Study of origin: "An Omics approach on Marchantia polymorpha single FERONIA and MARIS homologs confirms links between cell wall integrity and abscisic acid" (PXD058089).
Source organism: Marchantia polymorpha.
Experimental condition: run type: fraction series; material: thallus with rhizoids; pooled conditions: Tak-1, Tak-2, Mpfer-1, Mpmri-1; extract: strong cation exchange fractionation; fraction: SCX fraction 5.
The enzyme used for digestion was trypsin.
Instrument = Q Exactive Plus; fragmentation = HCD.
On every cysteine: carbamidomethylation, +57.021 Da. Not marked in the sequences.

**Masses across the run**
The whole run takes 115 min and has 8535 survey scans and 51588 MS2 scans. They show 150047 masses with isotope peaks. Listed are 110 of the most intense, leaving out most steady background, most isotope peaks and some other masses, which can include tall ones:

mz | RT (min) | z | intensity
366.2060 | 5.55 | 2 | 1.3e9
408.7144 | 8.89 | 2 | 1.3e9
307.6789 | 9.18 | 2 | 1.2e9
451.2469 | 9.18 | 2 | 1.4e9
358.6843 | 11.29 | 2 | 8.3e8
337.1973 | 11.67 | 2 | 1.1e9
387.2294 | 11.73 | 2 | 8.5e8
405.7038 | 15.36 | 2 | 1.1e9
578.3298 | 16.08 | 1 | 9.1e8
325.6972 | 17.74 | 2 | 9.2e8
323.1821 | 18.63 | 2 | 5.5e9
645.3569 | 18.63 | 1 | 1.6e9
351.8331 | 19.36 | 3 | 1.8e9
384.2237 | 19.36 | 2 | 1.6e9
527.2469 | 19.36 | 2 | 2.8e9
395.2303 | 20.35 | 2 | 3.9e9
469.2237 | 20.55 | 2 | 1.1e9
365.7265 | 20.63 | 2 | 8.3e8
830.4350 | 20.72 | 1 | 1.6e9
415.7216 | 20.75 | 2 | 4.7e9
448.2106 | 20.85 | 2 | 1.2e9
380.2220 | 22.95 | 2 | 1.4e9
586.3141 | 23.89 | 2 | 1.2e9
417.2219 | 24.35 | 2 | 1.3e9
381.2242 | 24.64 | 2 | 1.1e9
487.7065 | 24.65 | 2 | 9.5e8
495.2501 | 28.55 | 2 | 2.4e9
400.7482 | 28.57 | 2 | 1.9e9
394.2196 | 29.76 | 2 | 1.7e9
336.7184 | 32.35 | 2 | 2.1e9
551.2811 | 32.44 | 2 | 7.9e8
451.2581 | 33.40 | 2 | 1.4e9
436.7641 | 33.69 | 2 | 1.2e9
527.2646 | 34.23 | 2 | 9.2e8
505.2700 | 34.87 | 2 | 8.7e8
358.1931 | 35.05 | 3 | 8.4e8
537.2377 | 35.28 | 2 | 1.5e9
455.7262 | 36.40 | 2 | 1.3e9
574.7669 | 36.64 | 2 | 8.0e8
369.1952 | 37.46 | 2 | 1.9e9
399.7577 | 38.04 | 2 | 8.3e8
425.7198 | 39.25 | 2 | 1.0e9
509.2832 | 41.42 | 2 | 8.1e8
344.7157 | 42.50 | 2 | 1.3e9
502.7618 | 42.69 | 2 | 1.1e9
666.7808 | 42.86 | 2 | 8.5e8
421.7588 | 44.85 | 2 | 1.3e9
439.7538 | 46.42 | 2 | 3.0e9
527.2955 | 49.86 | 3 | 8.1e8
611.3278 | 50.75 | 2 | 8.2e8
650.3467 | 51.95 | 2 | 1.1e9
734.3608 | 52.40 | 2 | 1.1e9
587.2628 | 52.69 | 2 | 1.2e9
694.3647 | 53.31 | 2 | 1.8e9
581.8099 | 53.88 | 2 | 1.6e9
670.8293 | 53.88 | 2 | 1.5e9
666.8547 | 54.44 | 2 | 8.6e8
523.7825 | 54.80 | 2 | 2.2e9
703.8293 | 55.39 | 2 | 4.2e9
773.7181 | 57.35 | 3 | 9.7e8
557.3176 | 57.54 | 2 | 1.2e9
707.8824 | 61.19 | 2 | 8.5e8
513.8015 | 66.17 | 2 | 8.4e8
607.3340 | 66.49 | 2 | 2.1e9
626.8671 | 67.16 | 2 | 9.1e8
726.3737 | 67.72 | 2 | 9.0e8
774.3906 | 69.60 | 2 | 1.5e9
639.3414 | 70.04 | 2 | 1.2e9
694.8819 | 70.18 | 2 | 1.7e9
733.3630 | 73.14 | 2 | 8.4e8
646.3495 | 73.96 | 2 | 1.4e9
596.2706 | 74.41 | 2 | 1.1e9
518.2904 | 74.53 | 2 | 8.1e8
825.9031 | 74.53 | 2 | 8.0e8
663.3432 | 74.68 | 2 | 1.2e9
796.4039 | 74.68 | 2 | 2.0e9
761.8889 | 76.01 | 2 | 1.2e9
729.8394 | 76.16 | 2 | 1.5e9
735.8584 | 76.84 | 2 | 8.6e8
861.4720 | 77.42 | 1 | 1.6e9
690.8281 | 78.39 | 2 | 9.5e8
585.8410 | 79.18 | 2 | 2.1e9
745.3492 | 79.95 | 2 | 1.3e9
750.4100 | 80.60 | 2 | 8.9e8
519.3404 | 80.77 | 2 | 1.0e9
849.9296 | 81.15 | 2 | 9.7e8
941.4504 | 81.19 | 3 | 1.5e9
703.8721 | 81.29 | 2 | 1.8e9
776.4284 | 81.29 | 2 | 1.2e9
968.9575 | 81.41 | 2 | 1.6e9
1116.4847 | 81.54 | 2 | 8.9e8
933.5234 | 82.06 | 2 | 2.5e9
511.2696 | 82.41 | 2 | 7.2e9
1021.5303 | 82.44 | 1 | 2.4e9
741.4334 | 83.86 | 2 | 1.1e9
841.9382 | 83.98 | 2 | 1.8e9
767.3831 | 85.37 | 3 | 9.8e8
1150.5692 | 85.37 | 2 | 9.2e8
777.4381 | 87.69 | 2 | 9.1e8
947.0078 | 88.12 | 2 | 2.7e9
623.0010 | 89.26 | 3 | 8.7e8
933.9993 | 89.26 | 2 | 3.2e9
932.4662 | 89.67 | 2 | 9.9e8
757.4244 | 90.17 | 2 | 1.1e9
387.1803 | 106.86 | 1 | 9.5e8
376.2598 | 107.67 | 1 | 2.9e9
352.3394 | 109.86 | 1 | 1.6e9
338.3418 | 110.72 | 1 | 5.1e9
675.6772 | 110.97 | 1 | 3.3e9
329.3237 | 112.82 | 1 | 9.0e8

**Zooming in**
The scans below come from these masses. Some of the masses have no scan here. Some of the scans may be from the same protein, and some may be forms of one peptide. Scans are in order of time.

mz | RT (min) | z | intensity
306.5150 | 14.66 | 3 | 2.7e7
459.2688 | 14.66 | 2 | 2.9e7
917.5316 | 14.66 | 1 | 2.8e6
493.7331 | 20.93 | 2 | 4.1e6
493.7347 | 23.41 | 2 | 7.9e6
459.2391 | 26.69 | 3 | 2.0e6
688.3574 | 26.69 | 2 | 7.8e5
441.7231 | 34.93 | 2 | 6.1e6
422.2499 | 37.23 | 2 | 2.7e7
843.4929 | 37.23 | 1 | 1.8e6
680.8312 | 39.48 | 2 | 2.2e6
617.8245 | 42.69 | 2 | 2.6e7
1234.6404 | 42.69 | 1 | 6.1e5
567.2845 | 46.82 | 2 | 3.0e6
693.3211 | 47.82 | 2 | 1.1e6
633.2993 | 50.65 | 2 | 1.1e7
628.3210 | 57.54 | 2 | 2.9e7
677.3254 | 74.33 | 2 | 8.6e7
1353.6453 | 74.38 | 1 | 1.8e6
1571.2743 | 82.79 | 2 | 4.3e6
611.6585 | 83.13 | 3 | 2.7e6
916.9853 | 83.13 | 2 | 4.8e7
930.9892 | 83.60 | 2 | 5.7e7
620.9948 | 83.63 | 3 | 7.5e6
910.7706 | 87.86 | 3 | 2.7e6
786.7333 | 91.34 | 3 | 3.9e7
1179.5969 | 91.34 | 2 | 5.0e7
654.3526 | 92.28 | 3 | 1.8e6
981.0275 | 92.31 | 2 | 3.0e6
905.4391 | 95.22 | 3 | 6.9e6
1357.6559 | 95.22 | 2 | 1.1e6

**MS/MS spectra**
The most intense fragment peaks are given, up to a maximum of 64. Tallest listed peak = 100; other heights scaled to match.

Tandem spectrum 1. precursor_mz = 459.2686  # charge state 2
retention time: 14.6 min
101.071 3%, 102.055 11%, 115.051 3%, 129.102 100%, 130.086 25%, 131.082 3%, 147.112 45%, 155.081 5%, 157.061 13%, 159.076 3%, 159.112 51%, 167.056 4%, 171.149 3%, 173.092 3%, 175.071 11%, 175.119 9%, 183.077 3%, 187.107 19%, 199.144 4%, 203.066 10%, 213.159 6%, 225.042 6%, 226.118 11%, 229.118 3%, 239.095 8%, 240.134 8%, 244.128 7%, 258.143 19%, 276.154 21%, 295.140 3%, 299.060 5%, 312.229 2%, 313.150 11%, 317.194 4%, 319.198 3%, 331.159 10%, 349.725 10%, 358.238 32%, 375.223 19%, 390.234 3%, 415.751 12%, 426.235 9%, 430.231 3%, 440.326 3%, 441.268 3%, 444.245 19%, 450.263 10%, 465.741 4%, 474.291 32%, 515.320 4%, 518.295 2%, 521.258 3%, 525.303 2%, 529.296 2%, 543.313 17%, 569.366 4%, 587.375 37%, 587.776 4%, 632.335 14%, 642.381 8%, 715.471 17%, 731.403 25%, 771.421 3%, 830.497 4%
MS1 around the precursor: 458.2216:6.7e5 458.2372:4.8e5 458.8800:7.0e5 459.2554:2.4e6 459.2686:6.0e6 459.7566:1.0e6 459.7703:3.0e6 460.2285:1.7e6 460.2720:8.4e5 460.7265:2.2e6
Ions assigned:
- y1 +K, 147.112
- y2 +E, 276.154
- y3 +V, 375.223
- y4 +V, 474.291
- y5 +I, 587.375
- y6 +K, 715.471
- y6^2, 358.238
- y7 +D, 830.497
- y7^2, 415.751
- b2 +SD, 203.066
- b3 +K, 331.159
- b4 +I, 444.245
- b5 +V, 543.313
- b6 +V, 642.381
- b7 +E, 771.421
- y1-H2O, 129.102
- y1-NH3, 130.086
- y2-H2O, 258.143
- y5-H2O, 569.366
- y6-NH3^2, 349.725
- b3-H2O, 313.150
- b4-H2O, 426.235
- b5-H2O, 525.303
- a2, 175.071
- a5, 515.320
- precursor-H2O^2, 450.263
- internal VV-CO, 171.149
- internal VV, 199.144
- internal IV, 213.159
- internal VE, 229.118
- internal DK, 244.128
- internal IVV, 312.229
- internal KIVV, 440.326
- internal IVVE, 441.268
- imm. E, 102.055
Top hit: SDKIVVEK
Posterior probability: 99%

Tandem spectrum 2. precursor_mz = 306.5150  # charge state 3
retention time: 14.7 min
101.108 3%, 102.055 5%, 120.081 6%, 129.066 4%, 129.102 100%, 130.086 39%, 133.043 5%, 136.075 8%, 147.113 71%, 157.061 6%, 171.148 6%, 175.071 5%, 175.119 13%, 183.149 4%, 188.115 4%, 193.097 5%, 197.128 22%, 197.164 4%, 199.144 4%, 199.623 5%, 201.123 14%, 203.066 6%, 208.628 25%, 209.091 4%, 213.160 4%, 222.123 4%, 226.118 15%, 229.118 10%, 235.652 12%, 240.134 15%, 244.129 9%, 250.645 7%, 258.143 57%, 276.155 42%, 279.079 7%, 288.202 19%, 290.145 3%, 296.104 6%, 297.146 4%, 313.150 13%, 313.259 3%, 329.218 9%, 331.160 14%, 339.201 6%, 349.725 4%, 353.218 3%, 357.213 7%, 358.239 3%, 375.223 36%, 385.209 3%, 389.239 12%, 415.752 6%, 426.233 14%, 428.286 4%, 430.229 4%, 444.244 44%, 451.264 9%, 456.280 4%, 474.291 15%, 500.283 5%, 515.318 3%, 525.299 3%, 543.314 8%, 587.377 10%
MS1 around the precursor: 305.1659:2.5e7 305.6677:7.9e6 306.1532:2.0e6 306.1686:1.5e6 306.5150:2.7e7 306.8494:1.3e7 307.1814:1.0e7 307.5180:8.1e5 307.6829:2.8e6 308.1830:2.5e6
The same neutral mass as scan 1, at another charge and at about the same time. Recurring here: scan 1's b5, y1, y2, y3, y4, y5, y6^2 and y7^2.
Ions assigned:
- y1 +K, 147.113
- y2 +E, 276.155
- y3 +V, 375.223
- y3^2, 188.115
- y4 +V, 474.291
- y5 +I, 587.377
- y6^2 +K, 358.239
- y7^2 +D, 415.752
- b2 +SD, 203.066
- b3 +K, 331.160
- b4 +I, 444.244
- b5 +V, 543.314
- y1-H2O, 129.102
- y1-NH3, 130.086
- y2-H2O, 258.143
- y3-H2O, 357.213
- y4-H2O, 456.280
- y6-NH3^2, 349.725
- b3-H2O, 313.150
- b4-H2O, 426.233
- b5-H2O, 525.299
- a2, 175.071
- a5, 515.318
- internal VV-CO, 171.148
- internal VV, 199.144
- internal VE-CO, 201.123
- internal IV, 213.160
- internal VE, 229.118
- internal DK, 244.129
- imm. K, 101.108
- imm. E, 102.055
Top hit: SDKIVVEK
Posterior probability: 99%

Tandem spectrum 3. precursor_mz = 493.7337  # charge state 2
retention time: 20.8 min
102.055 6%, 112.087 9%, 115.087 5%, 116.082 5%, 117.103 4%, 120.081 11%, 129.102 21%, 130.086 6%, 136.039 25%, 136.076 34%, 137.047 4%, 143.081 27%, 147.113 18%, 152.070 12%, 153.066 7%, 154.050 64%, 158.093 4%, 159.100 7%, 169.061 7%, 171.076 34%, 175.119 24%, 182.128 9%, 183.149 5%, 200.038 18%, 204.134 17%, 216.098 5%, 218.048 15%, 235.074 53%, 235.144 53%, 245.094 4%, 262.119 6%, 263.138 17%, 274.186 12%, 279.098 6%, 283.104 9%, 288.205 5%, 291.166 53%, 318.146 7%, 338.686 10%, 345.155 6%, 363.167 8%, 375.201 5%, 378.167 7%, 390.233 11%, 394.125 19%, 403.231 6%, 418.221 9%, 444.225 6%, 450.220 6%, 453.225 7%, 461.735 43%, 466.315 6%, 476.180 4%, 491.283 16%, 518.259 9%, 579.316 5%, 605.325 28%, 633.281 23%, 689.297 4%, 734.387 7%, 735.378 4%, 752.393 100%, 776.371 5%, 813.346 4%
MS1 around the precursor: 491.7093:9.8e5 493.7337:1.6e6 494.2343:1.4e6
Ions assigned:
- y1 +K, 147.113
- y2 +G, 204.134
- y3 +S, 291.166
- y4 +V, 390.233
- y5 +T, 491.283
- y6 +N, 605.325
- y7 +F, 752.393
- y8^2 +M(ox), 450.220
- b2 +SM(ox), 235.074
- y1-H2O, 129.102
- y1-NH3, 130.086
- y7-H2O, 734.387
- y8-CH4SO^2, 418.221
- b2-CH4SO, 171.076
- b3-CH4SO, 318.146
- precursor-CH4SO^2, 461.735
- internal FNT-H2O, 345.155
- internal FNT, 363.167
- imm. F, 120.081
Top hit: SM(ox)FNTVSGK
Posterior probability: 99%

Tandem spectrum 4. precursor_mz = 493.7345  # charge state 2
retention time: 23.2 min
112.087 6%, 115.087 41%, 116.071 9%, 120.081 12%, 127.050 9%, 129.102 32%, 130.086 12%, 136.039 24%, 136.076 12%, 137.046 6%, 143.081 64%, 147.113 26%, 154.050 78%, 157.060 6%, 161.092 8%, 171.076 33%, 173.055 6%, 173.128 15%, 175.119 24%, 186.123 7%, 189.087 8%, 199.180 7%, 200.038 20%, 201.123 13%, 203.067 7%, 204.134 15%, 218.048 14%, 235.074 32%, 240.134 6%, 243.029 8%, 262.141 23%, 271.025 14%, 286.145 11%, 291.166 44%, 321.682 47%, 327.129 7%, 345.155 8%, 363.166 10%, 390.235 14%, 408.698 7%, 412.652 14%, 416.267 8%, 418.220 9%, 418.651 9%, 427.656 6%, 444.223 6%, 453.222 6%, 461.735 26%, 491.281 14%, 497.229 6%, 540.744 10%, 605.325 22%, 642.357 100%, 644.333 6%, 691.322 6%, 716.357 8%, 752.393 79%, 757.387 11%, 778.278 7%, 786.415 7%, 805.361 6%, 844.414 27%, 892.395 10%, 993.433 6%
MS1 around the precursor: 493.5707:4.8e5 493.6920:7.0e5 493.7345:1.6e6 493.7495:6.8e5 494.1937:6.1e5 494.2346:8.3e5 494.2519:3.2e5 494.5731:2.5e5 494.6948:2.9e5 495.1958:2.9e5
The same precursor as scan 3, but 2 min later. The peaks in common include that scan's b2, y1, y2, y3, y4, y5, y6 and y7.
Ions assigned:
- y1 +K, 147.113
- y2 +G, 204.134
- y3 +S, 291.166
- y4 +V, 390.235
- y5 +T, 491.281
- y6 +N, 605.325
- y7 +F, 752.393
- b2 +SM(ox), 235.074
- y1-H2O, 129.102
- y1-NH3, 130.086
- y2-H2O, 186.123
- b2-CH4SO, 171.076
- precursor-CH4SO^2, 461.735
- internal FNT-H2O, 345.155
- internal FNT, 363.166
- imm. F, 120.081
Top hit: SM(ox)FNTVSGK
Posterior probability: 99%

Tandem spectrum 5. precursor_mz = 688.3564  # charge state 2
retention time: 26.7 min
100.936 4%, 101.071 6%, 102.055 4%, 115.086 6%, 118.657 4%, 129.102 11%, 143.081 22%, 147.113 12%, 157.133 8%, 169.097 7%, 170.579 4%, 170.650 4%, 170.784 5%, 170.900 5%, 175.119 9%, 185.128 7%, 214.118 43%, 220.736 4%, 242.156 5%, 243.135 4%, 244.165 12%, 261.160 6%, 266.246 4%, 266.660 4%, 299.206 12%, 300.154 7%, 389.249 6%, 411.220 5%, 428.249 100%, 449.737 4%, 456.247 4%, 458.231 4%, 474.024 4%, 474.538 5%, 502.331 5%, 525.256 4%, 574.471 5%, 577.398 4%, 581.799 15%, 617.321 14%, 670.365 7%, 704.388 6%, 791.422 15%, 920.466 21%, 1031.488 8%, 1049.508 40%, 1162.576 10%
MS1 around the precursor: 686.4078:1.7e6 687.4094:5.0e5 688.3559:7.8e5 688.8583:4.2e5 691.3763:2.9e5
Ions assigned:
- y1 +K, 147.113
- y3 +NK, 389.249
- y4 +L, 502.331
- y6 +SD, 704.388
- y7 +S, 791.422
- y8 +E, 920.466
- y9 +E, 1049.508
- y9^2, 525.256
- y10 +L, 1162.576
- y10^2, 581.799
- y11^2 +A, 617.321
- b2 +AA, 143.081
- b3 +A, 214.118
- b5 +LE, 456.247
- y1-H2O, 129.102
- y9-H2O, 1031.488
- a2, 115.086
- a5, 428.249
- internal AL-CO, 157.133
- internal AL, 185.128
- internal LE, 243.135
- imm. E, 102.055
Top hit: AAALEESSDLNKK
Posterior probability: 99%

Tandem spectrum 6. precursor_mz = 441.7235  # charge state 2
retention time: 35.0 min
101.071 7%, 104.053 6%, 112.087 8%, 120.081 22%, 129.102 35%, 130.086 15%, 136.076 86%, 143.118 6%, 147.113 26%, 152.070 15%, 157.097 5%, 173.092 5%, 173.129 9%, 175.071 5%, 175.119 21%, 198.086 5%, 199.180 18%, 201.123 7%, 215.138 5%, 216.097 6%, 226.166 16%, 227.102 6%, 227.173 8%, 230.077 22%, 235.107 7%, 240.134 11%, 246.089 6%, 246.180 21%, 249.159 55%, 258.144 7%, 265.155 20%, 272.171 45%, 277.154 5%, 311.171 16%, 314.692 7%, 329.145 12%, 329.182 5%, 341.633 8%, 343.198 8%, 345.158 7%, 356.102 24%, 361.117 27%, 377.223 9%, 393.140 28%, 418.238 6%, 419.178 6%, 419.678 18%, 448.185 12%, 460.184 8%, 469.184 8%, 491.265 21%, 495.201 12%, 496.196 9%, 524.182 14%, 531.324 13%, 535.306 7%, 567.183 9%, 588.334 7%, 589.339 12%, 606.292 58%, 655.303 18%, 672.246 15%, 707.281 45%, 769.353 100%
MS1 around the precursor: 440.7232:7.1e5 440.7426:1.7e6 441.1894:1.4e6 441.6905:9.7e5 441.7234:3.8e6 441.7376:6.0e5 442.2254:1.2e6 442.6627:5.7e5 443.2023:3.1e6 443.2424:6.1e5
Ions assigned:
- y1 +K, 147.113
- y2 +V, 246.180
- y3 +M, 377.223
- y4 +N, 491.265
- y5 +D, 606.292
- y6 +Y, 769.353
- b2 +IY, 277.154
- y1-H2O, 129.102
- y1-NH3, 130.086
- a2, 249.159
- internal NMV, 345.158
- internal DNM, 361.117
- internal YDN, 393.140
- internal DNMV, 460.184
- internal YDNM, 524.182
- imm. M, 104.053
- imm. Y, 136.076
Top hit: IYDNMVK
Posterior probability: 99%

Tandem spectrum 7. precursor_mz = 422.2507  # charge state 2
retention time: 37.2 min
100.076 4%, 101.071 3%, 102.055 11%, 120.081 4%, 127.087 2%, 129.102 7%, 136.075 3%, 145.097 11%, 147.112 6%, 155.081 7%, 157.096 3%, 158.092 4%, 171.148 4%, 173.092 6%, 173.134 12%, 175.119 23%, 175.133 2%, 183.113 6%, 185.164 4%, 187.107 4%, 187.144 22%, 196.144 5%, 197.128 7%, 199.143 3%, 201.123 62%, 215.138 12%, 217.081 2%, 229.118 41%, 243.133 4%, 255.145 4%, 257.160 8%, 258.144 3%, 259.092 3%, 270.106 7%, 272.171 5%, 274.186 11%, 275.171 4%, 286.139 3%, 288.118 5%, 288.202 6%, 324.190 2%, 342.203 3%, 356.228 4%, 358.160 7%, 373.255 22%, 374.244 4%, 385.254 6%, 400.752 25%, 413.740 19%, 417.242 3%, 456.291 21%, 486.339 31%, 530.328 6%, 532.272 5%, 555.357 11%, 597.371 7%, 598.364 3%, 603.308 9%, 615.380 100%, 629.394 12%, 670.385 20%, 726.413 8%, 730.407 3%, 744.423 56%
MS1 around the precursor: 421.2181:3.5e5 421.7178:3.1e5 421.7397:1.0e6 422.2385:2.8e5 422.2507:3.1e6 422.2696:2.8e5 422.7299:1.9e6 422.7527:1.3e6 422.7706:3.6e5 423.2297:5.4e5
Ions assigned:
- y1 +R, 175.119
- y2 +V, 274.186
- y3 +V, 373.255
- y4 +I, 486.339
- y5 +E, 615.380
- y6 +E, 744.423
- b2 +VE, 229.118
- b3 +E, 358.160
- y1-NH3, 158.092
- y2-NH3, 257.160
- y3-NH3, 356.228
- y5-H2O, 597.371
- y6-H2O, 726.413
- a2, 201.123
- precursor-NH3^2, 413.740
- internal VV-CO, 171.148
- internal VV, 199.143
- internal EI-CO, 215.138
- internal EI, 243.133
- internal EE, 259.092
- internal EIV-H2O, 324.190
- internal EIV, 342.203
- imm. E, 102.055
Top hit: VEEIVVR
Posterior probability: 99%

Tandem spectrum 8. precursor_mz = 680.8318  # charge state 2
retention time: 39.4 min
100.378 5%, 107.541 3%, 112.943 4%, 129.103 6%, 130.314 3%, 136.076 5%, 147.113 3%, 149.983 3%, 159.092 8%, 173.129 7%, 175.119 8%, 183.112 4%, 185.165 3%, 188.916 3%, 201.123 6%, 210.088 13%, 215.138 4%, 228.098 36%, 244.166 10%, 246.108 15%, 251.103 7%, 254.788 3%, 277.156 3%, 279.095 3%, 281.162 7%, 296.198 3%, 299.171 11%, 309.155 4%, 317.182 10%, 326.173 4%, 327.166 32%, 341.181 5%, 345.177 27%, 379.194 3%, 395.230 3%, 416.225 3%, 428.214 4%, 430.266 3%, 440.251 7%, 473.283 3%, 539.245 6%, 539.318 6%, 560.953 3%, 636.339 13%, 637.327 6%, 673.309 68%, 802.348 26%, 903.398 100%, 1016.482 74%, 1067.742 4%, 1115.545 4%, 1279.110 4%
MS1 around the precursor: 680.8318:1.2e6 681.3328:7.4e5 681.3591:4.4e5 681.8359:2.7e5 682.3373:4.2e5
Ions assigned:
- y1 +R, 175.119
- y4 +SGP, 416.225
- y6 +PC, 673.309
- y7 +E, 802.348
- y8 +T, 903.398
- y9 +I, 1016.482
- y10 +V, 1115.545
- b3 +GST, 246.108
- b4 +V, 345.177
- b3-H2O, 228.098
- b4-H2O, 327.166
- b5-H2O, 440.251
- a4, 317.182
- internal TV-CO, 173.129
- internal TV-H2O, 183.112
- internal TV, 201.123
- internal IT, 215.138
Top hit: GSTVITEPCSGPR
Posterior probability: 99%

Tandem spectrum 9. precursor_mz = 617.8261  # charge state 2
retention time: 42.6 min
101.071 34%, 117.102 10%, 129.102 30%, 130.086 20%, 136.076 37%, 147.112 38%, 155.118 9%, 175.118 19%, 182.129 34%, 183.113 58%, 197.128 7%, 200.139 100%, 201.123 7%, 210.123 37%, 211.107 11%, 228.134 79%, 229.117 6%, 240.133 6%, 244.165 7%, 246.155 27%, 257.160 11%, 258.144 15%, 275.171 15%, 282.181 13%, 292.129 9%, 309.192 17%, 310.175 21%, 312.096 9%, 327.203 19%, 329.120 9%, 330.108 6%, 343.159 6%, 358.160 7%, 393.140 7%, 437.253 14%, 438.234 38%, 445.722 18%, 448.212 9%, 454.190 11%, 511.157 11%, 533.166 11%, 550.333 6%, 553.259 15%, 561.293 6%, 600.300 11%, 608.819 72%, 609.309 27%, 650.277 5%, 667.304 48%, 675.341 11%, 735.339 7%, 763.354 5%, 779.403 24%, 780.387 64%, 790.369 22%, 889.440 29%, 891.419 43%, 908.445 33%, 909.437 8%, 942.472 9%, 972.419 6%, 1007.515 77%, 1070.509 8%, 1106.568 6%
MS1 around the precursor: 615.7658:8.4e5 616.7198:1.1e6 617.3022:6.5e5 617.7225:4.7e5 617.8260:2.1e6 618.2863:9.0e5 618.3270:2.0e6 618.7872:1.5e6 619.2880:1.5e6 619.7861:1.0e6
Ions assigned:
- y1 +K, 147.112
- y2 +Q, 275.171
- y3 +Y, 438.234
- y4 +D, 553.259
- y5 +N, 667.304
- y6 +I, 780.387
- y7 +Q, 908.445
- y8 +V, 1007.515
- b2 +QV, 228.134
- b3 +V, 327.203
- y1-H2O, 129.102
- y1-NH3, 130.086
- y2-H2O, 257.160
- y2-NH3, 258.144
- y5-NH3, 650.277
- y6-NH3, 763.354
- y7-NH3, 891.419
- y7-H2O^2, 445.722
- b2-H2O, 210.123
- b2-NH3, 211.107
- b3-H2O, 309.192
- b3-NH3, 310.175
- b4-H2O, 437.253
- b5-H2O, 550.333
- b7-H2O, 779.403
- b8-H2O, 942.472
- a1, 101.071
- a2, 200.139
- precursor-H2O^2, 608.819
- precursor-NH3^2, 609.309
- internal YQ, 292.129
- internal IND, 343.159
- internal NDY, 393.140
- imm. Y, 136.076
Top hit: QVVQINDYQK
Posterior probability: 99%

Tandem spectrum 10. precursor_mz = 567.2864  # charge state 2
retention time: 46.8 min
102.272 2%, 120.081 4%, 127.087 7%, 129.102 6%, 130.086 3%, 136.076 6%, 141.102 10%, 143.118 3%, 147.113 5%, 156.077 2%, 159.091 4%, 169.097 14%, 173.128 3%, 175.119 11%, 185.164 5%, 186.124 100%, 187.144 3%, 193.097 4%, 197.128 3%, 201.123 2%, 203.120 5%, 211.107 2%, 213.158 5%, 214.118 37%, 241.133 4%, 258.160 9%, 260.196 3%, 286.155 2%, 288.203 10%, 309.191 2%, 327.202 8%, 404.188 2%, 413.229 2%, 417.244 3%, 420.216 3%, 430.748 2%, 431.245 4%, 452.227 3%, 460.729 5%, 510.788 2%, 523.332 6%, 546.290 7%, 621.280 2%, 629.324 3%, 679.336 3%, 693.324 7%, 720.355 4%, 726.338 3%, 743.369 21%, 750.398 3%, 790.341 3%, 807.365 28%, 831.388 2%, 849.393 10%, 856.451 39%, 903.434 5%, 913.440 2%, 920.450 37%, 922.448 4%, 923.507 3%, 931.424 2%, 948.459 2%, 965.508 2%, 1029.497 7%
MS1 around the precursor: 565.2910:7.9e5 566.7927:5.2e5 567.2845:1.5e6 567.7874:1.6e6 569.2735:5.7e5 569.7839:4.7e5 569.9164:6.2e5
Ions assigned:
- y1 +R, 175.119
- y2 +L, 288.203
- y3 +E, 417.244
- y4 +E, 546.290
- y5 +M(ox), 693.324
- y6 +N, 807.365
- y6^2, 404.188
- y7 +L, 920.450
- y7^2, 460.729
- b2 +NV, 214.118
- b3 +L, 327.202
- y5-CH4SO, 629.324
- y6-CH4SO, 743.369
- y6-NH3, 790.341
- y7-CH4SO, 856.451
- b3-H2O, 309.191
- a2, 186.124
- internal VL-CO, 185.164
- internal VL, 213.158
Top hit: NVLNM(ox)EELR
Posterior probability: 99%
Probably mixed in: WVEVTDETR, 2+, precursor 567.78. Ions: b2 286.155, y5 621.280, y6 720.355, y7 849.393, y8 948.459

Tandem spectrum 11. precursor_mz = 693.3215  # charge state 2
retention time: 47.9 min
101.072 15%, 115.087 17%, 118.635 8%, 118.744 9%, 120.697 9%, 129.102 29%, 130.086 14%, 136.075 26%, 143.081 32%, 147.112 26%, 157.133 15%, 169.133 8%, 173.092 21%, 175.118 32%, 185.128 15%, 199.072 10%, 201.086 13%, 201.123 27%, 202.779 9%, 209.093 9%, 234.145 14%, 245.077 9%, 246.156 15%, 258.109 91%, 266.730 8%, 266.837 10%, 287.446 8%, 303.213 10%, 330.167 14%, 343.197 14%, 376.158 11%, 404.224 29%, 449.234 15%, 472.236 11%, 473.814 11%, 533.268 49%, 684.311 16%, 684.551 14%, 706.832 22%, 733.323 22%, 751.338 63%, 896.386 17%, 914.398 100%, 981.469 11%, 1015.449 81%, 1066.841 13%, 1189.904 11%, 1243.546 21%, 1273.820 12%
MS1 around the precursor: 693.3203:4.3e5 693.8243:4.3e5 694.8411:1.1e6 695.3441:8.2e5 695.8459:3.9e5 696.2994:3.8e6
Ions assigned:
- y1 +R, 175.118
- y2 +A, 246.156
- y4 +SA, 404.224
- y5 +E, 533.268
- y6 +W(diox), 751.338
- y7 +Y, 914.398
- y8 +T, 1015.449
- y10 +DL, 1243.546
- b2 +AA, 143.081
- b3 +D, 258.109
- b5 +LT, 472.236
- y6-H2O, 733.323
- y7-H2O, 896.386
- a2, 115.087
- precursor-H2O^2, 684.311
- internal DLT, 330.167
- imm. Y, 136.075
Top hit: AADLTYW(diox)ESAAR
Posterior probability: 90%

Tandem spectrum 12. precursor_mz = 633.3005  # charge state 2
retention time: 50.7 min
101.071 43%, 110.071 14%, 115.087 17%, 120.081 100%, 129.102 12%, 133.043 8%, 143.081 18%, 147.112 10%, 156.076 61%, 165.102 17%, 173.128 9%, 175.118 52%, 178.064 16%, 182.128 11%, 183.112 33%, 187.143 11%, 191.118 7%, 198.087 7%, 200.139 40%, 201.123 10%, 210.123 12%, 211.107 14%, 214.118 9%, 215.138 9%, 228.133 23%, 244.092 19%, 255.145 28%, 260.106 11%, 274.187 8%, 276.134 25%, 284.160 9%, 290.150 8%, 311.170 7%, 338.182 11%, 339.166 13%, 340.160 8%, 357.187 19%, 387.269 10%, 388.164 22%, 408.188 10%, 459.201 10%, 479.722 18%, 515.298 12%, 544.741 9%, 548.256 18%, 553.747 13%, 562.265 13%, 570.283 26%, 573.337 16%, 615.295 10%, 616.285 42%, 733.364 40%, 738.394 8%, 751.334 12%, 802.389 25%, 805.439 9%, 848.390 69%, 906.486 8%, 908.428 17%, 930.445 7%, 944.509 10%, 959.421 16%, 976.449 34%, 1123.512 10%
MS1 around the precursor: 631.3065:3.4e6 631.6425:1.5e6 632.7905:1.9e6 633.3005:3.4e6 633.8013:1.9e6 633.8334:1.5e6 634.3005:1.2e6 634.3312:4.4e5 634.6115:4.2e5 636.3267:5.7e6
Ions assigned:
- y1 +R, 175.118
- y2 +V, 274.187
- y3 +I, 387.269
- y5 +GE, 573.337
- y6 +C, 733.364
- y7 +D, 848.390
- y8 +Q, 976.449
- y9 +F, 1123.512
- y9^2, 562.265
- b2 +AA, 143.081
- b3 +F, 290.150
- y8-NH3, 959.421
- y8-H2O^2, 479.722
- y9-NH3^2, 553.747
- a2, 115.087
- imm. Q, 101.071
- imm. F, 120.081
- imm. C(cam), 133.043
Top hit: AAFQDCGEIVR
Posterior probability: 99%

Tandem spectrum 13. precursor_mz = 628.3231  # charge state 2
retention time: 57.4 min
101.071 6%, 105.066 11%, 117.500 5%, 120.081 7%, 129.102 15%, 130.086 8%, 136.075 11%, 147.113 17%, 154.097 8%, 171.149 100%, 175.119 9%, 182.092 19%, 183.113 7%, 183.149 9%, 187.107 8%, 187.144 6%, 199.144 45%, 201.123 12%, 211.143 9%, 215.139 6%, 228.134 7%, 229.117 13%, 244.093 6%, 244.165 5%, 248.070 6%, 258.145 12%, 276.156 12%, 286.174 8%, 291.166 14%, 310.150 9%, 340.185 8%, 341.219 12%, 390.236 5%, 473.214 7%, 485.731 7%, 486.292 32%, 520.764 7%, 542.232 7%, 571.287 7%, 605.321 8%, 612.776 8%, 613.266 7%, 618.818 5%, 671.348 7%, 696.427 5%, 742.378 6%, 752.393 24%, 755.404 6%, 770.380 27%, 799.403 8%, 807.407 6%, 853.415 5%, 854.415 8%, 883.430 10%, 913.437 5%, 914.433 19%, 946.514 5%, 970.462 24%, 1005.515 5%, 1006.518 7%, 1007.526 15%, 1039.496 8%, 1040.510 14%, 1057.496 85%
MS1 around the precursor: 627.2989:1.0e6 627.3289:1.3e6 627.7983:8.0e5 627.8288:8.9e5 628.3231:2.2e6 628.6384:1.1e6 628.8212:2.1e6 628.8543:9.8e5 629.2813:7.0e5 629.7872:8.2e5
Relative to scan 4, the neutral mass is about 269.18 Da heavier. Shared peaks include that scan's y1, y3, y4, y6 and y7.
Ions assigned:
- y1 +K, 147.113
- y3 +SG, 291.166
- y4 +V, 390.236
- y6 +NT, 605.321
- y7 +F, 752.393
- y8 +M, 883.430
- y9 +S, 970.462
- y9^2, 485.731
- y10 +S, 1057.496
- b2 +VV, 199.144
- b3 +S, 286.174
- y1-H2O, 129.102
- y1-NH3, 130.086
- y2-NH3, 187.107
- y10-H2O, 1039.496
- a2, 171.149
- internal TV-H2O, 183.113
- internal TV, 201.123
- imm. F, 120.081
Top hit: VVSSMFNTVSGK
Posterior probability: 99%

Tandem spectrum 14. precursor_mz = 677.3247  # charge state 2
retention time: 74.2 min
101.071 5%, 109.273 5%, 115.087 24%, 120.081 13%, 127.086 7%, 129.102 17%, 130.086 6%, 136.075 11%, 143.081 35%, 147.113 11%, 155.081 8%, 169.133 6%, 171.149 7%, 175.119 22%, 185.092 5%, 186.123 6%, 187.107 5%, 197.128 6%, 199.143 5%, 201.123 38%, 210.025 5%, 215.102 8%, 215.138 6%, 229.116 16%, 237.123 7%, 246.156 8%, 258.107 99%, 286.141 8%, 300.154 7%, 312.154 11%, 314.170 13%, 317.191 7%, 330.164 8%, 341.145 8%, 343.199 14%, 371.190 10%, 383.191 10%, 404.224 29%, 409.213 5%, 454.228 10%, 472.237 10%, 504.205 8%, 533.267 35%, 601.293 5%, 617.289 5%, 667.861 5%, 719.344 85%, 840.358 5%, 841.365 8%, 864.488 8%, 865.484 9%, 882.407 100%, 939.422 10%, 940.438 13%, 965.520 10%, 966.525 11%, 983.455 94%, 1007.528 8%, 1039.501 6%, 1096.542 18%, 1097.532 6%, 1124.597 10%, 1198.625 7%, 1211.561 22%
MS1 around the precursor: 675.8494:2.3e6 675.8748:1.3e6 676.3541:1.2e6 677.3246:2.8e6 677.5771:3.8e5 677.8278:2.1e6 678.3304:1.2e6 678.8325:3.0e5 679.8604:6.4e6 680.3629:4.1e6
Against scan 11, this peptide measures about 31.99 Da lighter. Shared peaks include that scan's b2, b3, b5, y1, y2, y4 and y5. Shifted by that mass: that scan's y6 to 719.344, y7 to 882.407, y8 to 983.455, y10 to 1211.561.
Ions assigned:
- y1 +R, 175.119
- y2 +A, 246.156
- y3 +A, 317.191
- y4 +S, 404.224
- y5 +E, 533.267
- y6 +W, 719.344
- y7 +Y, 882.407
- y8 +T, 983.455
- y9 +L, 1096.542
- y10 +D, 1211.561
- b2 +AA, 143.081
- b3 +D, 258.107
- b4 +L, 371.190
- b5 +T, 472.237
- b5-H2O, 454.228
- b6-H2O, 617.289
- a2, 115.087
- a4, 343.199
- internal LT-H2O, 197.128
- internal DL-CO, 201.123
- internal LT, 215.138
- internal DL, 229.116
- internal ADL, 300.154
- internal DLT-H2O, 312.154
- internal DLT, 330.164
- imm. Y, 136.075
Top hit: AADLTYWESAAR
Posterior probability: 99%

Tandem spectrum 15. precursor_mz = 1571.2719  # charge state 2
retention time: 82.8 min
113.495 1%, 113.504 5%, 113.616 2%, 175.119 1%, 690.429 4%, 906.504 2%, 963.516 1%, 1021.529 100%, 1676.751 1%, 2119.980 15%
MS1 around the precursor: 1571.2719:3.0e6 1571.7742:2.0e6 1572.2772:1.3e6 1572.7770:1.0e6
Ions assigned: nothing assigned
Top hit: not identified

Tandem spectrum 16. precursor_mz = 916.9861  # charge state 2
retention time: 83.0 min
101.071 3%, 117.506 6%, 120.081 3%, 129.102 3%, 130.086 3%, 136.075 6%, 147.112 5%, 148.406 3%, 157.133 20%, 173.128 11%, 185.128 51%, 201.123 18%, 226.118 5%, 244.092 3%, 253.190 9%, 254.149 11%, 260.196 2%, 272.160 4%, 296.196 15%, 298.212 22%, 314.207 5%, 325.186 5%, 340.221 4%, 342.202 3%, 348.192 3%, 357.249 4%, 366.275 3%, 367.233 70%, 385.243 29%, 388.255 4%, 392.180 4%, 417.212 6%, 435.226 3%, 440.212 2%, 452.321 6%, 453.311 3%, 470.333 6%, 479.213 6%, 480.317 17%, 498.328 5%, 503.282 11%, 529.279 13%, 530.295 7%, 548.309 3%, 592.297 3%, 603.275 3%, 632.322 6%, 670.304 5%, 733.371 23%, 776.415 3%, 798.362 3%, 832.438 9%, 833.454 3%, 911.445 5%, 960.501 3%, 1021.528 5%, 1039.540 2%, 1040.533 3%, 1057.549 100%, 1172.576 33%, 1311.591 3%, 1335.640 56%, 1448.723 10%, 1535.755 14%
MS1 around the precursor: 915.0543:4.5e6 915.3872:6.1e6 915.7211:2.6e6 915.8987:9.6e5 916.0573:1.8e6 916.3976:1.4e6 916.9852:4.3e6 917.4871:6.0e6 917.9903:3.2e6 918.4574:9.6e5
Ions assigned:
- y1 +K, 147.112
- y2 +I, 260.196
- y3 +Q, 388.255
- y4 +D, 503.282
- y5 +E, 632.322
- y6 +T, 733.371
- y7 +V, 832.438
- y8 +Q, 960.501
- y9 +P, 1057.549
- y9^2, 529.279
- y10 +D, 1172.576
- y11 +Y, 1335.640
- y12 +I, 1448.723
- y13 +S, 1535.755
- b2 +AL, 185.128
- b3 +L, 298.212
- b4 +S, 385.243
- b5 +I, 498.328
- b7 +YD, 776.415
- y1-H2O, 129.102
- y1-NH3, 130.086
- y9-H2O, 1039.540
- y9-NH3, 1040.533
- b4-H2O, 367.233
- b5-H2O, 480.317
- a2, 157.133
- a4, 357.249
- a5, 470.333
- internal LS-CO, 173.128
- internal LS, 201.123
- internal PQ, 226.118
- internal DQ, 244.092
- internal LLS-H2O, 296.196
- internal LLS, 314.207
- internal PQV, 325.186
- internal IYD, 392.180
- internal DPQV, 440.212
- internal SIYD, 479.213
- internal PQVTED, 670.304
- imm. Q, 101.071
- imm. Y, 136.075
Top hit: ALLSIYDPQVTEDQIK
Posterior probability: 99%

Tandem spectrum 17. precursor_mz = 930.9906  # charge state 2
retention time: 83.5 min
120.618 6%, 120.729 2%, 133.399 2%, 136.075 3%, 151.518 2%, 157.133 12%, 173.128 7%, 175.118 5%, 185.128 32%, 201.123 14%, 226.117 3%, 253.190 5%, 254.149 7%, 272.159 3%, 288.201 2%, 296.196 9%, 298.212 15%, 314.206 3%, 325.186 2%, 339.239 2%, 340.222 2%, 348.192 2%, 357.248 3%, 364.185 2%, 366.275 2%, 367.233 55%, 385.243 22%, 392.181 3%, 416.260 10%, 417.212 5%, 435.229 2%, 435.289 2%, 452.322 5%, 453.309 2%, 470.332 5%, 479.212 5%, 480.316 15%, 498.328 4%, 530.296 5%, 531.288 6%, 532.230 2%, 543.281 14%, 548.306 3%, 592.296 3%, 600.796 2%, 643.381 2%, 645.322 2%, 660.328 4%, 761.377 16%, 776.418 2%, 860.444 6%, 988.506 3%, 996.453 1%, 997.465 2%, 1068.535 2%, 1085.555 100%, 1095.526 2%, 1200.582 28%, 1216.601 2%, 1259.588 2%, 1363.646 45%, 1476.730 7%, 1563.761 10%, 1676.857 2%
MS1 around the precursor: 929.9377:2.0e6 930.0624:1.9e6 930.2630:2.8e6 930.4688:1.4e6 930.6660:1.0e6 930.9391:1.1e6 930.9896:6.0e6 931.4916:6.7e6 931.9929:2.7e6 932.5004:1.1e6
Ions assigned:
- y1 +R, 175.118
- y2 +I, 288.201
- y3 +Q, 416.260
- y4 +D, 531.288
- y5 +E, 660.328
- y6 +T, 761.377
- y7 +V, 860.444
- y8 +Q, 988.506
- y9 +P, 1085.555
- y9^2, 543.281
- y10 +D, 1200.582
- y10^2, 600.796
- y11 +Y, 1363.646
- y12 +I, 1476.730
- y13 +S, 1563.761
- y14 +L, 1676.857
- b2 +AL, 185.128
- b3 +L, 298.212
- b4 +S, 385.243
- b5 +I, 498.328
- b7 +YD, 776.418
- y9-NH3, 1068.535
- b4-H2O, 367.233
- b5-H2O, 480.316
- b6-H2O, 643.381
- a2, 157.133
- a4, 357.248
- a5, 470.332
- internal LS-CO, 173.128
- internal LS, 201.123
- internal PQ, 226.117
- internal LLS-H2O, 296.196
- internal LLS, 314.206
- internal PQV, 325.186
- internal SIY, 364.185
- internal IYD, 392.181
- internal SIYD, 479.212
- imm. Y, 136.075
Top hit: ALLSIYDPQVTEDQIR
Posterior probability: 99%

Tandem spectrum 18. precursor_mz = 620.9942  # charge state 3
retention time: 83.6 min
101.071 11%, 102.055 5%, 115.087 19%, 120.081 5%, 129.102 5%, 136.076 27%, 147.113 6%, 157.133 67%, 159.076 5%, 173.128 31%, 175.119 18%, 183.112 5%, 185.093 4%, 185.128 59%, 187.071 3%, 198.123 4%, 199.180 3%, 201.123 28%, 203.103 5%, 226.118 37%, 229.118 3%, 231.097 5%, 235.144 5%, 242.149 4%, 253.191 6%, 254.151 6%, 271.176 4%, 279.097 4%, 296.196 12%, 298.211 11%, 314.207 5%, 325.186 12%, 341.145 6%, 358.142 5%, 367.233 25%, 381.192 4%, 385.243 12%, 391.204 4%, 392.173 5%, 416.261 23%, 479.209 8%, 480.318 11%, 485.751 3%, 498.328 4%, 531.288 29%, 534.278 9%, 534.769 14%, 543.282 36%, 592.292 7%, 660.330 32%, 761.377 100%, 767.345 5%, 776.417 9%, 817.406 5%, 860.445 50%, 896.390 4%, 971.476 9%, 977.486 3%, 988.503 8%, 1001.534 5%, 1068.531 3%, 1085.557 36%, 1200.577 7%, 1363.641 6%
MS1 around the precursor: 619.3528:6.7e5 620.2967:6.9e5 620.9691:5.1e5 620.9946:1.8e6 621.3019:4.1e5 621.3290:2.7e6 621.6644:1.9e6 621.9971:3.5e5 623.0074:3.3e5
The same neutral mass as scan 17, at another charge and at about the same time. Shared peaks include that scan's y5, y6, y7, y8, y9, y9^2, y10 and y11.
Ions assigned:
- y1 +R, 175.119
- y3 +QI, 416.261
- y4 +D, 531.288
- y5 +E, 660.330
- y6 +T, 761.377
- y6^2, 381.192
- y7 +V, 860.445
- y8 +Q, 988.503
- y9 +P, 1085.557
- y9^2, 543.282
- y10 +D, 1200.577
- y11 +Y, 1363.641
- b2 +AL, 185.128
- b3 +L, 298.211
- b4 +S, 385.243
- b5 +I, 498.328
- b7 +YD, 776.417
- b9 +PQ, 1001.534
- y2-NH3, 271.176
- y8-NH3, 971.476
- y8-H2O^2, 485.751
- y9-NH3, 1068.531
- y9-H2O^2, 534.278
- y9-NH3^2, 534.769
- b4-H2O, 367.233
- b5-H2O, 480.318
- a2, 157.133
- internal LS-CO, 173.128
- internal LS-H2O, 183.112
- internal PQ-CO, 198.123
- internal LS, 201.123
- internal TE-CO, 203.103
- internal PQ, 226.118
- internal TE, 231.097
- internal QI, 242.149
- internal YD, 279.097
- internal LLS-H2O, 296.196
- internal LLS, 314.207
- internal PQV, 325.186
- internal DPQ, 341.145
- internal SIYD, 479.209
- imm. Q, 101.071
- imm. E, 102.055
- imm. Y, 136.076
Top hit: ALLSIYDPQVTEDQIR
Posterior probability: 99%

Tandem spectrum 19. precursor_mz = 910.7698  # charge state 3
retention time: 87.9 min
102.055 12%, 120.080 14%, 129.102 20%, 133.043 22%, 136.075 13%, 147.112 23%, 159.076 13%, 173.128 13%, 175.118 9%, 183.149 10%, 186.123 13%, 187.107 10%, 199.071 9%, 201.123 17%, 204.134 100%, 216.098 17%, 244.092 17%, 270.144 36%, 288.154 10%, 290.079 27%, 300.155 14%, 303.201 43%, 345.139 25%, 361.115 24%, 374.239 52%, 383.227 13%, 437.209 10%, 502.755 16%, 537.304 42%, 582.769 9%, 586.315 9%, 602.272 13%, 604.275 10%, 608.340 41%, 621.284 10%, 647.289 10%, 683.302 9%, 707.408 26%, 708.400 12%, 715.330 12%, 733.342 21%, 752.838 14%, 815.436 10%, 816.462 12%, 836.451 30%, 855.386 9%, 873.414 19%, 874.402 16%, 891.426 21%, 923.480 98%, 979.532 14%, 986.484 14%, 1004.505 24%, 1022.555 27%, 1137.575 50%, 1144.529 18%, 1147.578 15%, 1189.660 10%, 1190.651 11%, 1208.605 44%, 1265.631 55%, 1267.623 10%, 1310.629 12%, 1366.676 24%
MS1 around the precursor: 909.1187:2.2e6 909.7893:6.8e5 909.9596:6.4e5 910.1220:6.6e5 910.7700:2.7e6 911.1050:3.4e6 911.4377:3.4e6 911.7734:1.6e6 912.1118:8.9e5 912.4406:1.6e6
Ions assigned:
- y1 +K, 147.112
- y2 +G, 204.134
- y3 +V, 303.201
- y4 +A, 374.239
- y5 +Y, 537.304
- y6 +A, 608.340
- y7 +V, 707.408
- y8 +E, 836.451
- y9 +S, 923.480
- y10 +V, 1022.555
- y11 +D, 1137.575
- y12 +A, 1208.605
- y13 +G, 1265.631
- y14 +T, 1366.676
- b2 +IS, 201.123
- b3 +S, 288.154
- b6 +INA, 586.315
- b7 +M(ox), 733.342
- b9 +SA, 891.426
- b10 +L, 1004.505
- y1-H2O, 129.102
- y2-H2O, 186.123
- y2-NH3, 187.107
- y17-NH3^2, 855.386
- b3-H2O, 270.144
- b4-H2O, 383.227
- b9-H2O, 873.414
- b9-NH3, 874.402
- b10-H2O, 986.484
- a2, 173.128
- internal SA, 159.076
- internal GAD, 244.092
- internal CE, 290.079
- internal EVA, 300.155
- internal TGAD, 345.139
- internal CEA, 361.115
- imm. E, 102.055
- imm. C(cam), 133.043
- imm. Y, 136.075
Top hit: ISSINAM(ox)SALCEATGADVSEVAYAVGK
Posterior probability: 99%

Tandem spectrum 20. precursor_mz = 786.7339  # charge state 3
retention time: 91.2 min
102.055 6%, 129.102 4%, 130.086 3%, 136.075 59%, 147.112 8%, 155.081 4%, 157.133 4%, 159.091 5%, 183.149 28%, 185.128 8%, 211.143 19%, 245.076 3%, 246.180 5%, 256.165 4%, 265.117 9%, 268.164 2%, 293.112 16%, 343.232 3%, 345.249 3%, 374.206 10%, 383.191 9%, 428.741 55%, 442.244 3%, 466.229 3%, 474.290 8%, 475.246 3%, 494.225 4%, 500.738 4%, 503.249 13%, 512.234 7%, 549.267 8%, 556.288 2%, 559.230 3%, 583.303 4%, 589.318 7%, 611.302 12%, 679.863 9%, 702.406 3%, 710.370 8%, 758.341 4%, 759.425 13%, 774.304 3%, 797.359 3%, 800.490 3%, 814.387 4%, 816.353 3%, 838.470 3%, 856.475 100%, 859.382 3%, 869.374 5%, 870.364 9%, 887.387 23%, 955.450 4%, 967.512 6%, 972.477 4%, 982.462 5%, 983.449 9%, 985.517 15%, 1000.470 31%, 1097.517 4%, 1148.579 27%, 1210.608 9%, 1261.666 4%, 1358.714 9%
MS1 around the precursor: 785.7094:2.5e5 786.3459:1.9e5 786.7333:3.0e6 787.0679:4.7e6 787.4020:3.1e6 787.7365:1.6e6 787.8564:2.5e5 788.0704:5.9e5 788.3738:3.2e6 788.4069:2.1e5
Ions assigned:
- y1 +K, 147.112
- y2 +V, 246.180
- y3 +V, 345.249
- y4 +E, 474.290
- y5 +D, 589.318
- y6 +L, 702.406
- y7 +G, 759.425
- y8 +P, 856.475
- y8^2, 428.741
- y9 +E, 985.517
- y10 +Y, 1148.579
- y11 +I, 1261.666
- y12 +P, 1358.714
- y12^2, 679.863
- b2 +IA, 185.128
- b3 +A, 256.165
- b4 +W, 442.244
- b5 +N, 556.288
- b7 +SD, 758.341
- b8 +E, 887.387
- b9 +L, 1000.470
- b10 +P, 1097.517
- b11 +I, 1210.608
- y1-H2O, 129.102
- y1-NH3, 130.086
- y8-H2O, 838.470
- y9-H2O, 967.512
- b8-H2O, 869.374
- b8-NH3, 870.364
- b9-H2O, 982.462
- b9-NH3, 983.449
- a2, 157.133
- a9, 972.477
- internal PG, 155.081
- internal LP-CO, 183.149
- internal LP, 211.143
- internal DE, 245.076
- internal YE-CO, 265.117
- internal PGL, 268.164
- internal YE, 293.112
- internal PIY, 374.206
- internal PGLD, 383.191
- internal PIYE, 503.249
- internal PGLDE, 512.234
- internal PGLDEV, 611.302
- imm. E, 102.055
- imm. Y, 136.075
- imm. W, 159.091
Top hit: IAAWNSDELPIYEPGLDEVVK
Posterior probability: 99%

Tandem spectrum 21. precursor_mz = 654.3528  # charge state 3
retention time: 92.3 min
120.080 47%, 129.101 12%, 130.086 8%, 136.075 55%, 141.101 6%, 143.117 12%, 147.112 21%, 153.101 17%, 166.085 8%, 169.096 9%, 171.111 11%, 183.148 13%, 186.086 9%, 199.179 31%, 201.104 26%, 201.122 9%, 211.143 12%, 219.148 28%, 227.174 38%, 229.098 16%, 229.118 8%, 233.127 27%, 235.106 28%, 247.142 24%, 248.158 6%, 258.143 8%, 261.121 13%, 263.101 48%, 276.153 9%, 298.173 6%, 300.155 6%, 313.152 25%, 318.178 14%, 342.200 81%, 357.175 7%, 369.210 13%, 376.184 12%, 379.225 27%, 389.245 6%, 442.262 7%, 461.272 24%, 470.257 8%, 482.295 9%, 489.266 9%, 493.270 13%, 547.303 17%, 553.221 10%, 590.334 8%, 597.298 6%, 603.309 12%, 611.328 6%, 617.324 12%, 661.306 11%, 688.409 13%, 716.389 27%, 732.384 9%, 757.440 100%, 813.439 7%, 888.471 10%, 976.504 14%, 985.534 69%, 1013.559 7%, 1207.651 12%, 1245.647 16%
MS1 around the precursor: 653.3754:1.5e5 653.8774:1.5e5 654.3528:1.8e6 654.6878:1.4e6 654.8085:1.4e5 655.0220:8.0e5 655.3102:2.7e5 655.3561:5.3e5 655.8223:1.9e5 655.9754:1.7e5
Ions assigned:
- y1 +K, 147.112
- y2 +E, 276.153
- y5 +SAI, 547.303
- y7 +PI, 757.440
- y7^2, 379.225
- y8 +M, 888.471
- y9 +P, 985.534
- y9^2, 493.270
- y11 +PY, 1245.647
- b2 +FV, 247.142
- b3 +A, 318.178
- b6 +VEG, 603.309
- b7 +L, 716.389
- b8 +P, 813.439
- b9 +Y, 976.504
- y1-H2O, 129.101
- y1-NH3, 130.086
- y2-H2O, 258.143
- y4-H2O, 442.262
- a2, 219.148
- internal VA-CO, 143.117
- internal VA, 171.111
- internal LP-CO, 183.148
- internal PM-CO, 201.104
- internal IS, 201.122
- internal LP, 211.143
- internal PM, 229.098
- internal VE, 229.118
- internal PY-CO, 233.127
- internal PY, 261.121
- internal PIS, 298.173
- internal AVE, 300.155
- internal AVEG, 357.175
- internal PISA, 369.210
- internal PISAI, 482.295
- internal PMPISA, 597.298
- imm. F, 120.080
- imm. Y, 136.075
Top hit: FVAVEGLPYPMPISAIEK
Posterior probability: 99%

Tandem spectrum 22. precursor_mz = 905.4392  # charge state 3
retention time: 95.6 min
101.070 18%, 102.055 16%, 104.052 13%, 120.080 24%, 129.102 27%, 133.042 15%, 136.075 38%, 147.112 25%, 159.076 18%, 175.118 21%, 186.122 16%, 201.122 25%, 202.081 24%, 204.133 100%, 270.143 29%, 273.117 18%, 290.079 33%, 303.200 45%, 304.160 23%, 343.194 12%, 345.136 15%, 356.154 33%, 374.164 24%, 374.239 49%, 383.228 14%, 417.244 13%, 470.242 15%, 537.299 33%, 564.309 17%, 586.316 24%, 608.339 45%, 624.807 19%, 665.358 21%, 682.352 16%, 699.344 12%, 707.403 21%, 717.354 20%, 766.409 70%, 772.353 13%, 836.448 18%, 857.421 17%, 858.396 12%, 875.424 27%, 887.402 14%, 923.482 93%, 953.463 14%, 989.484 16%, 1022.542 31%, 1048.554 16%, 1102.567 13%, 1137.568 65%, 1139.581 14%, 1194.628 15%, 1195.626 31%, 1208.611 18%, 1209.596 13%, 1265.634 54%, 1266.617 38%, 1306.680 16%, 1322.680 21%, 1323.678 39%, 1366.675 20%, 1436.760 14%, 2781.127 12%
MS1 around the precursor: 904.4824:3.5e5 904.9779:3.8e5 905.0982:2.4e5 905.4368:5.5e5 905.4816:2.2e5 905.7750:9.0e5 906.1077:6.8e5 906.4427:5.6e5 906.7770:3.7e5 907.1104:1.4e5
Relative to scan 19, the neutral mass is about 15.99 Da lighter. The peaks in common include that scan's y7, y8, y9, y10, y11, y12, y13 and y14. Shifted by that mass: scan 19's b7 to 717.354, b9 to 875.424.
Ions assigned:
- y1 +K, 147.112
- y2 +G, 204.133
- y3 +V, 303.200
- y4 +A, 374.239
- y5 +Y, 537.299
- y6 +A, 608.339
- y7 +V, 707.403
- y8 +E, 836.448
- y9 +S, 923.482
- y10 +V, 1022.542
- y11 +D, 1137.568
- y12 +A, 1208.611
- y13 +G, 1265.634
- y14 +T, 1366.675
- b2 +IS, 201.122
- b6, 586.316
- b7 +M, 717.354
- b9 +SA, 875.424
- y1-H2O, 129.102
- y2-H2O, 186.122
- y13-NH3^2, 624.807
- b3-H2O, 270.143
- b4-H2O, 383.228
- b7-H2O, 699.344
- b9-H2O, 857.421
- b9-NH3, 858.396
- internal SA, 159.076
- internal CE, 290.079
- internal TGAD, 345.136
- imm. E, 102.055
- imm. M, 104.052
- imm. C(cam), 133.042
- imm. Y, 136.075
Top hit: ISSINAMSALCEATGADVSEVAYAVGK
Posterior probability: 99%

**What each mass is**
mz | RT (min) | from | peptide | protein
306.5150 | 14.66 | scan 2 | SDKIVVEK | UDP-glucose 6-dehydrogenase (A0A176W7A5)
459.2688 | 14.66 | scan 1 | SDKIVVEK | UDP-glucose 6-dehydrogenase (A0A176W7A5)
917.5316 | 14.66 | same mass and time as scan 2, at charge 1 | SDKIVVEK | UDP-glucose 6-dehydrogenase (A0A176W7A5)
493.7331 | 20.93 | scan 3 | SM(ox)FNTVSGK | UDP-glucose 6-dehydrogenase (A0A176W7A5)
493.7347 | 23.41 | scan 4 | SM(ox)FNTVSGK | UDP-glucose 6-dehydrogenase (A0A176W7A5)
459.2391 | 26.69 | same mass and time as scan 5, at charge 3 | AAALEESSDLNKK | RRM domain-containing protein (A0A176W5K4)
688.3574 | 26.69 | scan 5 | AAALEESSDLNKK | RRM domain-containing protein (A0A176W5K4)
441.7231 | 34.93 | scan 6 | IYDNMVK | UDP-glucose 6-dehydrogenase (A0A176W7A5)
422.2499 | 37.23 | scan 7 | VEEIVVR | RRM domain-containing protein (A0A176W5K4)
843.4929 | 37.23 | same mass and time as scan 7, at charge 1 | VEEIVVR | RRM domain-containing protein (A0A176W5K4)
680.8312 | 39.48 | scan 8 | GSTVITEPCSGPR | RRM domain-containing protein (A0A176W5K4)
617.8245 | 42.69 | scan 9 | QVVQINDYQK | UDP-glucose 6-dehydrogenase (A0A176W7A5)
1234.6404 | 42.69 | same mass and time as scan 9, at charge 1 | QVVQINDYQK | UDP-glucose 6-dehydrogenase (A0A176W7A5)
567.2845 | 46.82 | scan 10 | NVLNM(ox)EELR | UDP-glucose 6-dehydrogenase (A0A176W7A5)
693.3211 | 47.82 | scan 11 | AADLTYW(diox)ESAAR | UDP-glucose 6-dehydrogenase (A0A176W7A5)
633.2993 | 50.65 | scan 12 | AAFQDCGEIVR | RRM domain-containing protein (A0A176W5K4)
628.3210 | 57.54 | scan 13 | VVSSMFNTVSGK | UDP-glucose 6-dehydrogenase (A0A176W7A5)
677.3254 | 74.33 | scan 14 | AADLTYWESAAR | UDP-glucose 6-dehydrogenase (A0A176W7A5)
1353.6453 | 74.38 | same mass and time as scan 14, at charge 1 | AADLTYWESAAR | UDP-glucose 6-dehydrogenase (A0A176W7A5)
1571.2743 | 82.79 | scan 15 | unknown | -
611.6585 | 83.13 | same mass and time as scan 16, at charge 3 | ALLSIYDPQVTEDQIK | a variant or close relative of UDP-glucose 6-dehydrogenase (A0A176W7A5)
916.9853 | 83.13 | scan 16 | ALLSIYDPQVTEDQIK | a variant or close relative of UDP-glucose 6-dehydrogenase (A0A176W7A5)
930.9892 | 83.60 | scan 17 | ALLSIYDPQVTEDQIR | UDP-glucose 6-dehydrogenase (A0A176W7A5)
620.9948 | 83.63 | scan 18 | ALLSIYDPQVTEDQIR | UDP-glucose 6-dehydrogenase (A0A176W7A5)
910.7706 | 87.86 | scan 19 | ISSINAM(ox)SALCEATGADVSEVAYAVGK | UDP-glucose 6-dehydrogenase (A0A176W7A5)
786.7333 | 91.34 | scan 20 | IAAWNSDELPIYEPGLDEVVK | UDP-glucose 6-dehydrogenase (A0A176W7A5)
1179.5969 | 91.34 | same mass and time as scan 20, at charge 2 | IAAWNSDELPIYEPGLDEVVK | UDP-glucose 6-dehydrogenase (A0A176W7A5)
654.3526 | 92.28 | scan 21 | FVAVEGLPYPMPISAIEK | RRM domain-containing protein (A0A176W5K4)
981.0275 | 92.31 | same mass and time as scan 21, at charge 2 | FVAVEGLPYPMPISAIEK | RRM domain-containing protein (A0A176W5K4)
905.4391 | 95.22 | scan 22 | ISSINAMSALCEATGADVSEVAYAVGK | UDP-glucose 6-dehydrogenase (A0A176W7A5)
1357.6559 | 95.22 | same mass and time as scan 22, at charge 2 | ISSINAMSALCEATGADVSEVAYAVGK | UDP-glucose 6-dehydrogenase (A0A176W7A5)

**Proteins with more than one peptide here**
- Scans 1, 2, 3, 4, 6, 9, 10, 11, 13, 14, 16, 17, 18, 19, 20 and 22: 11 peptides of UDP-glucose 6-dehydrogenase (AXG93_115s1920, A0A176W7A5) or of its close relatives.
- Scans 5, 7, 8, 12 and 21: 5 peptides of RRM domain-containing protein (AXG93_2334s1040, A0A176W5K4). These scans cover residues 76-88, 341-351, 390-402, 465-482 and 568-574 of its 686 residues.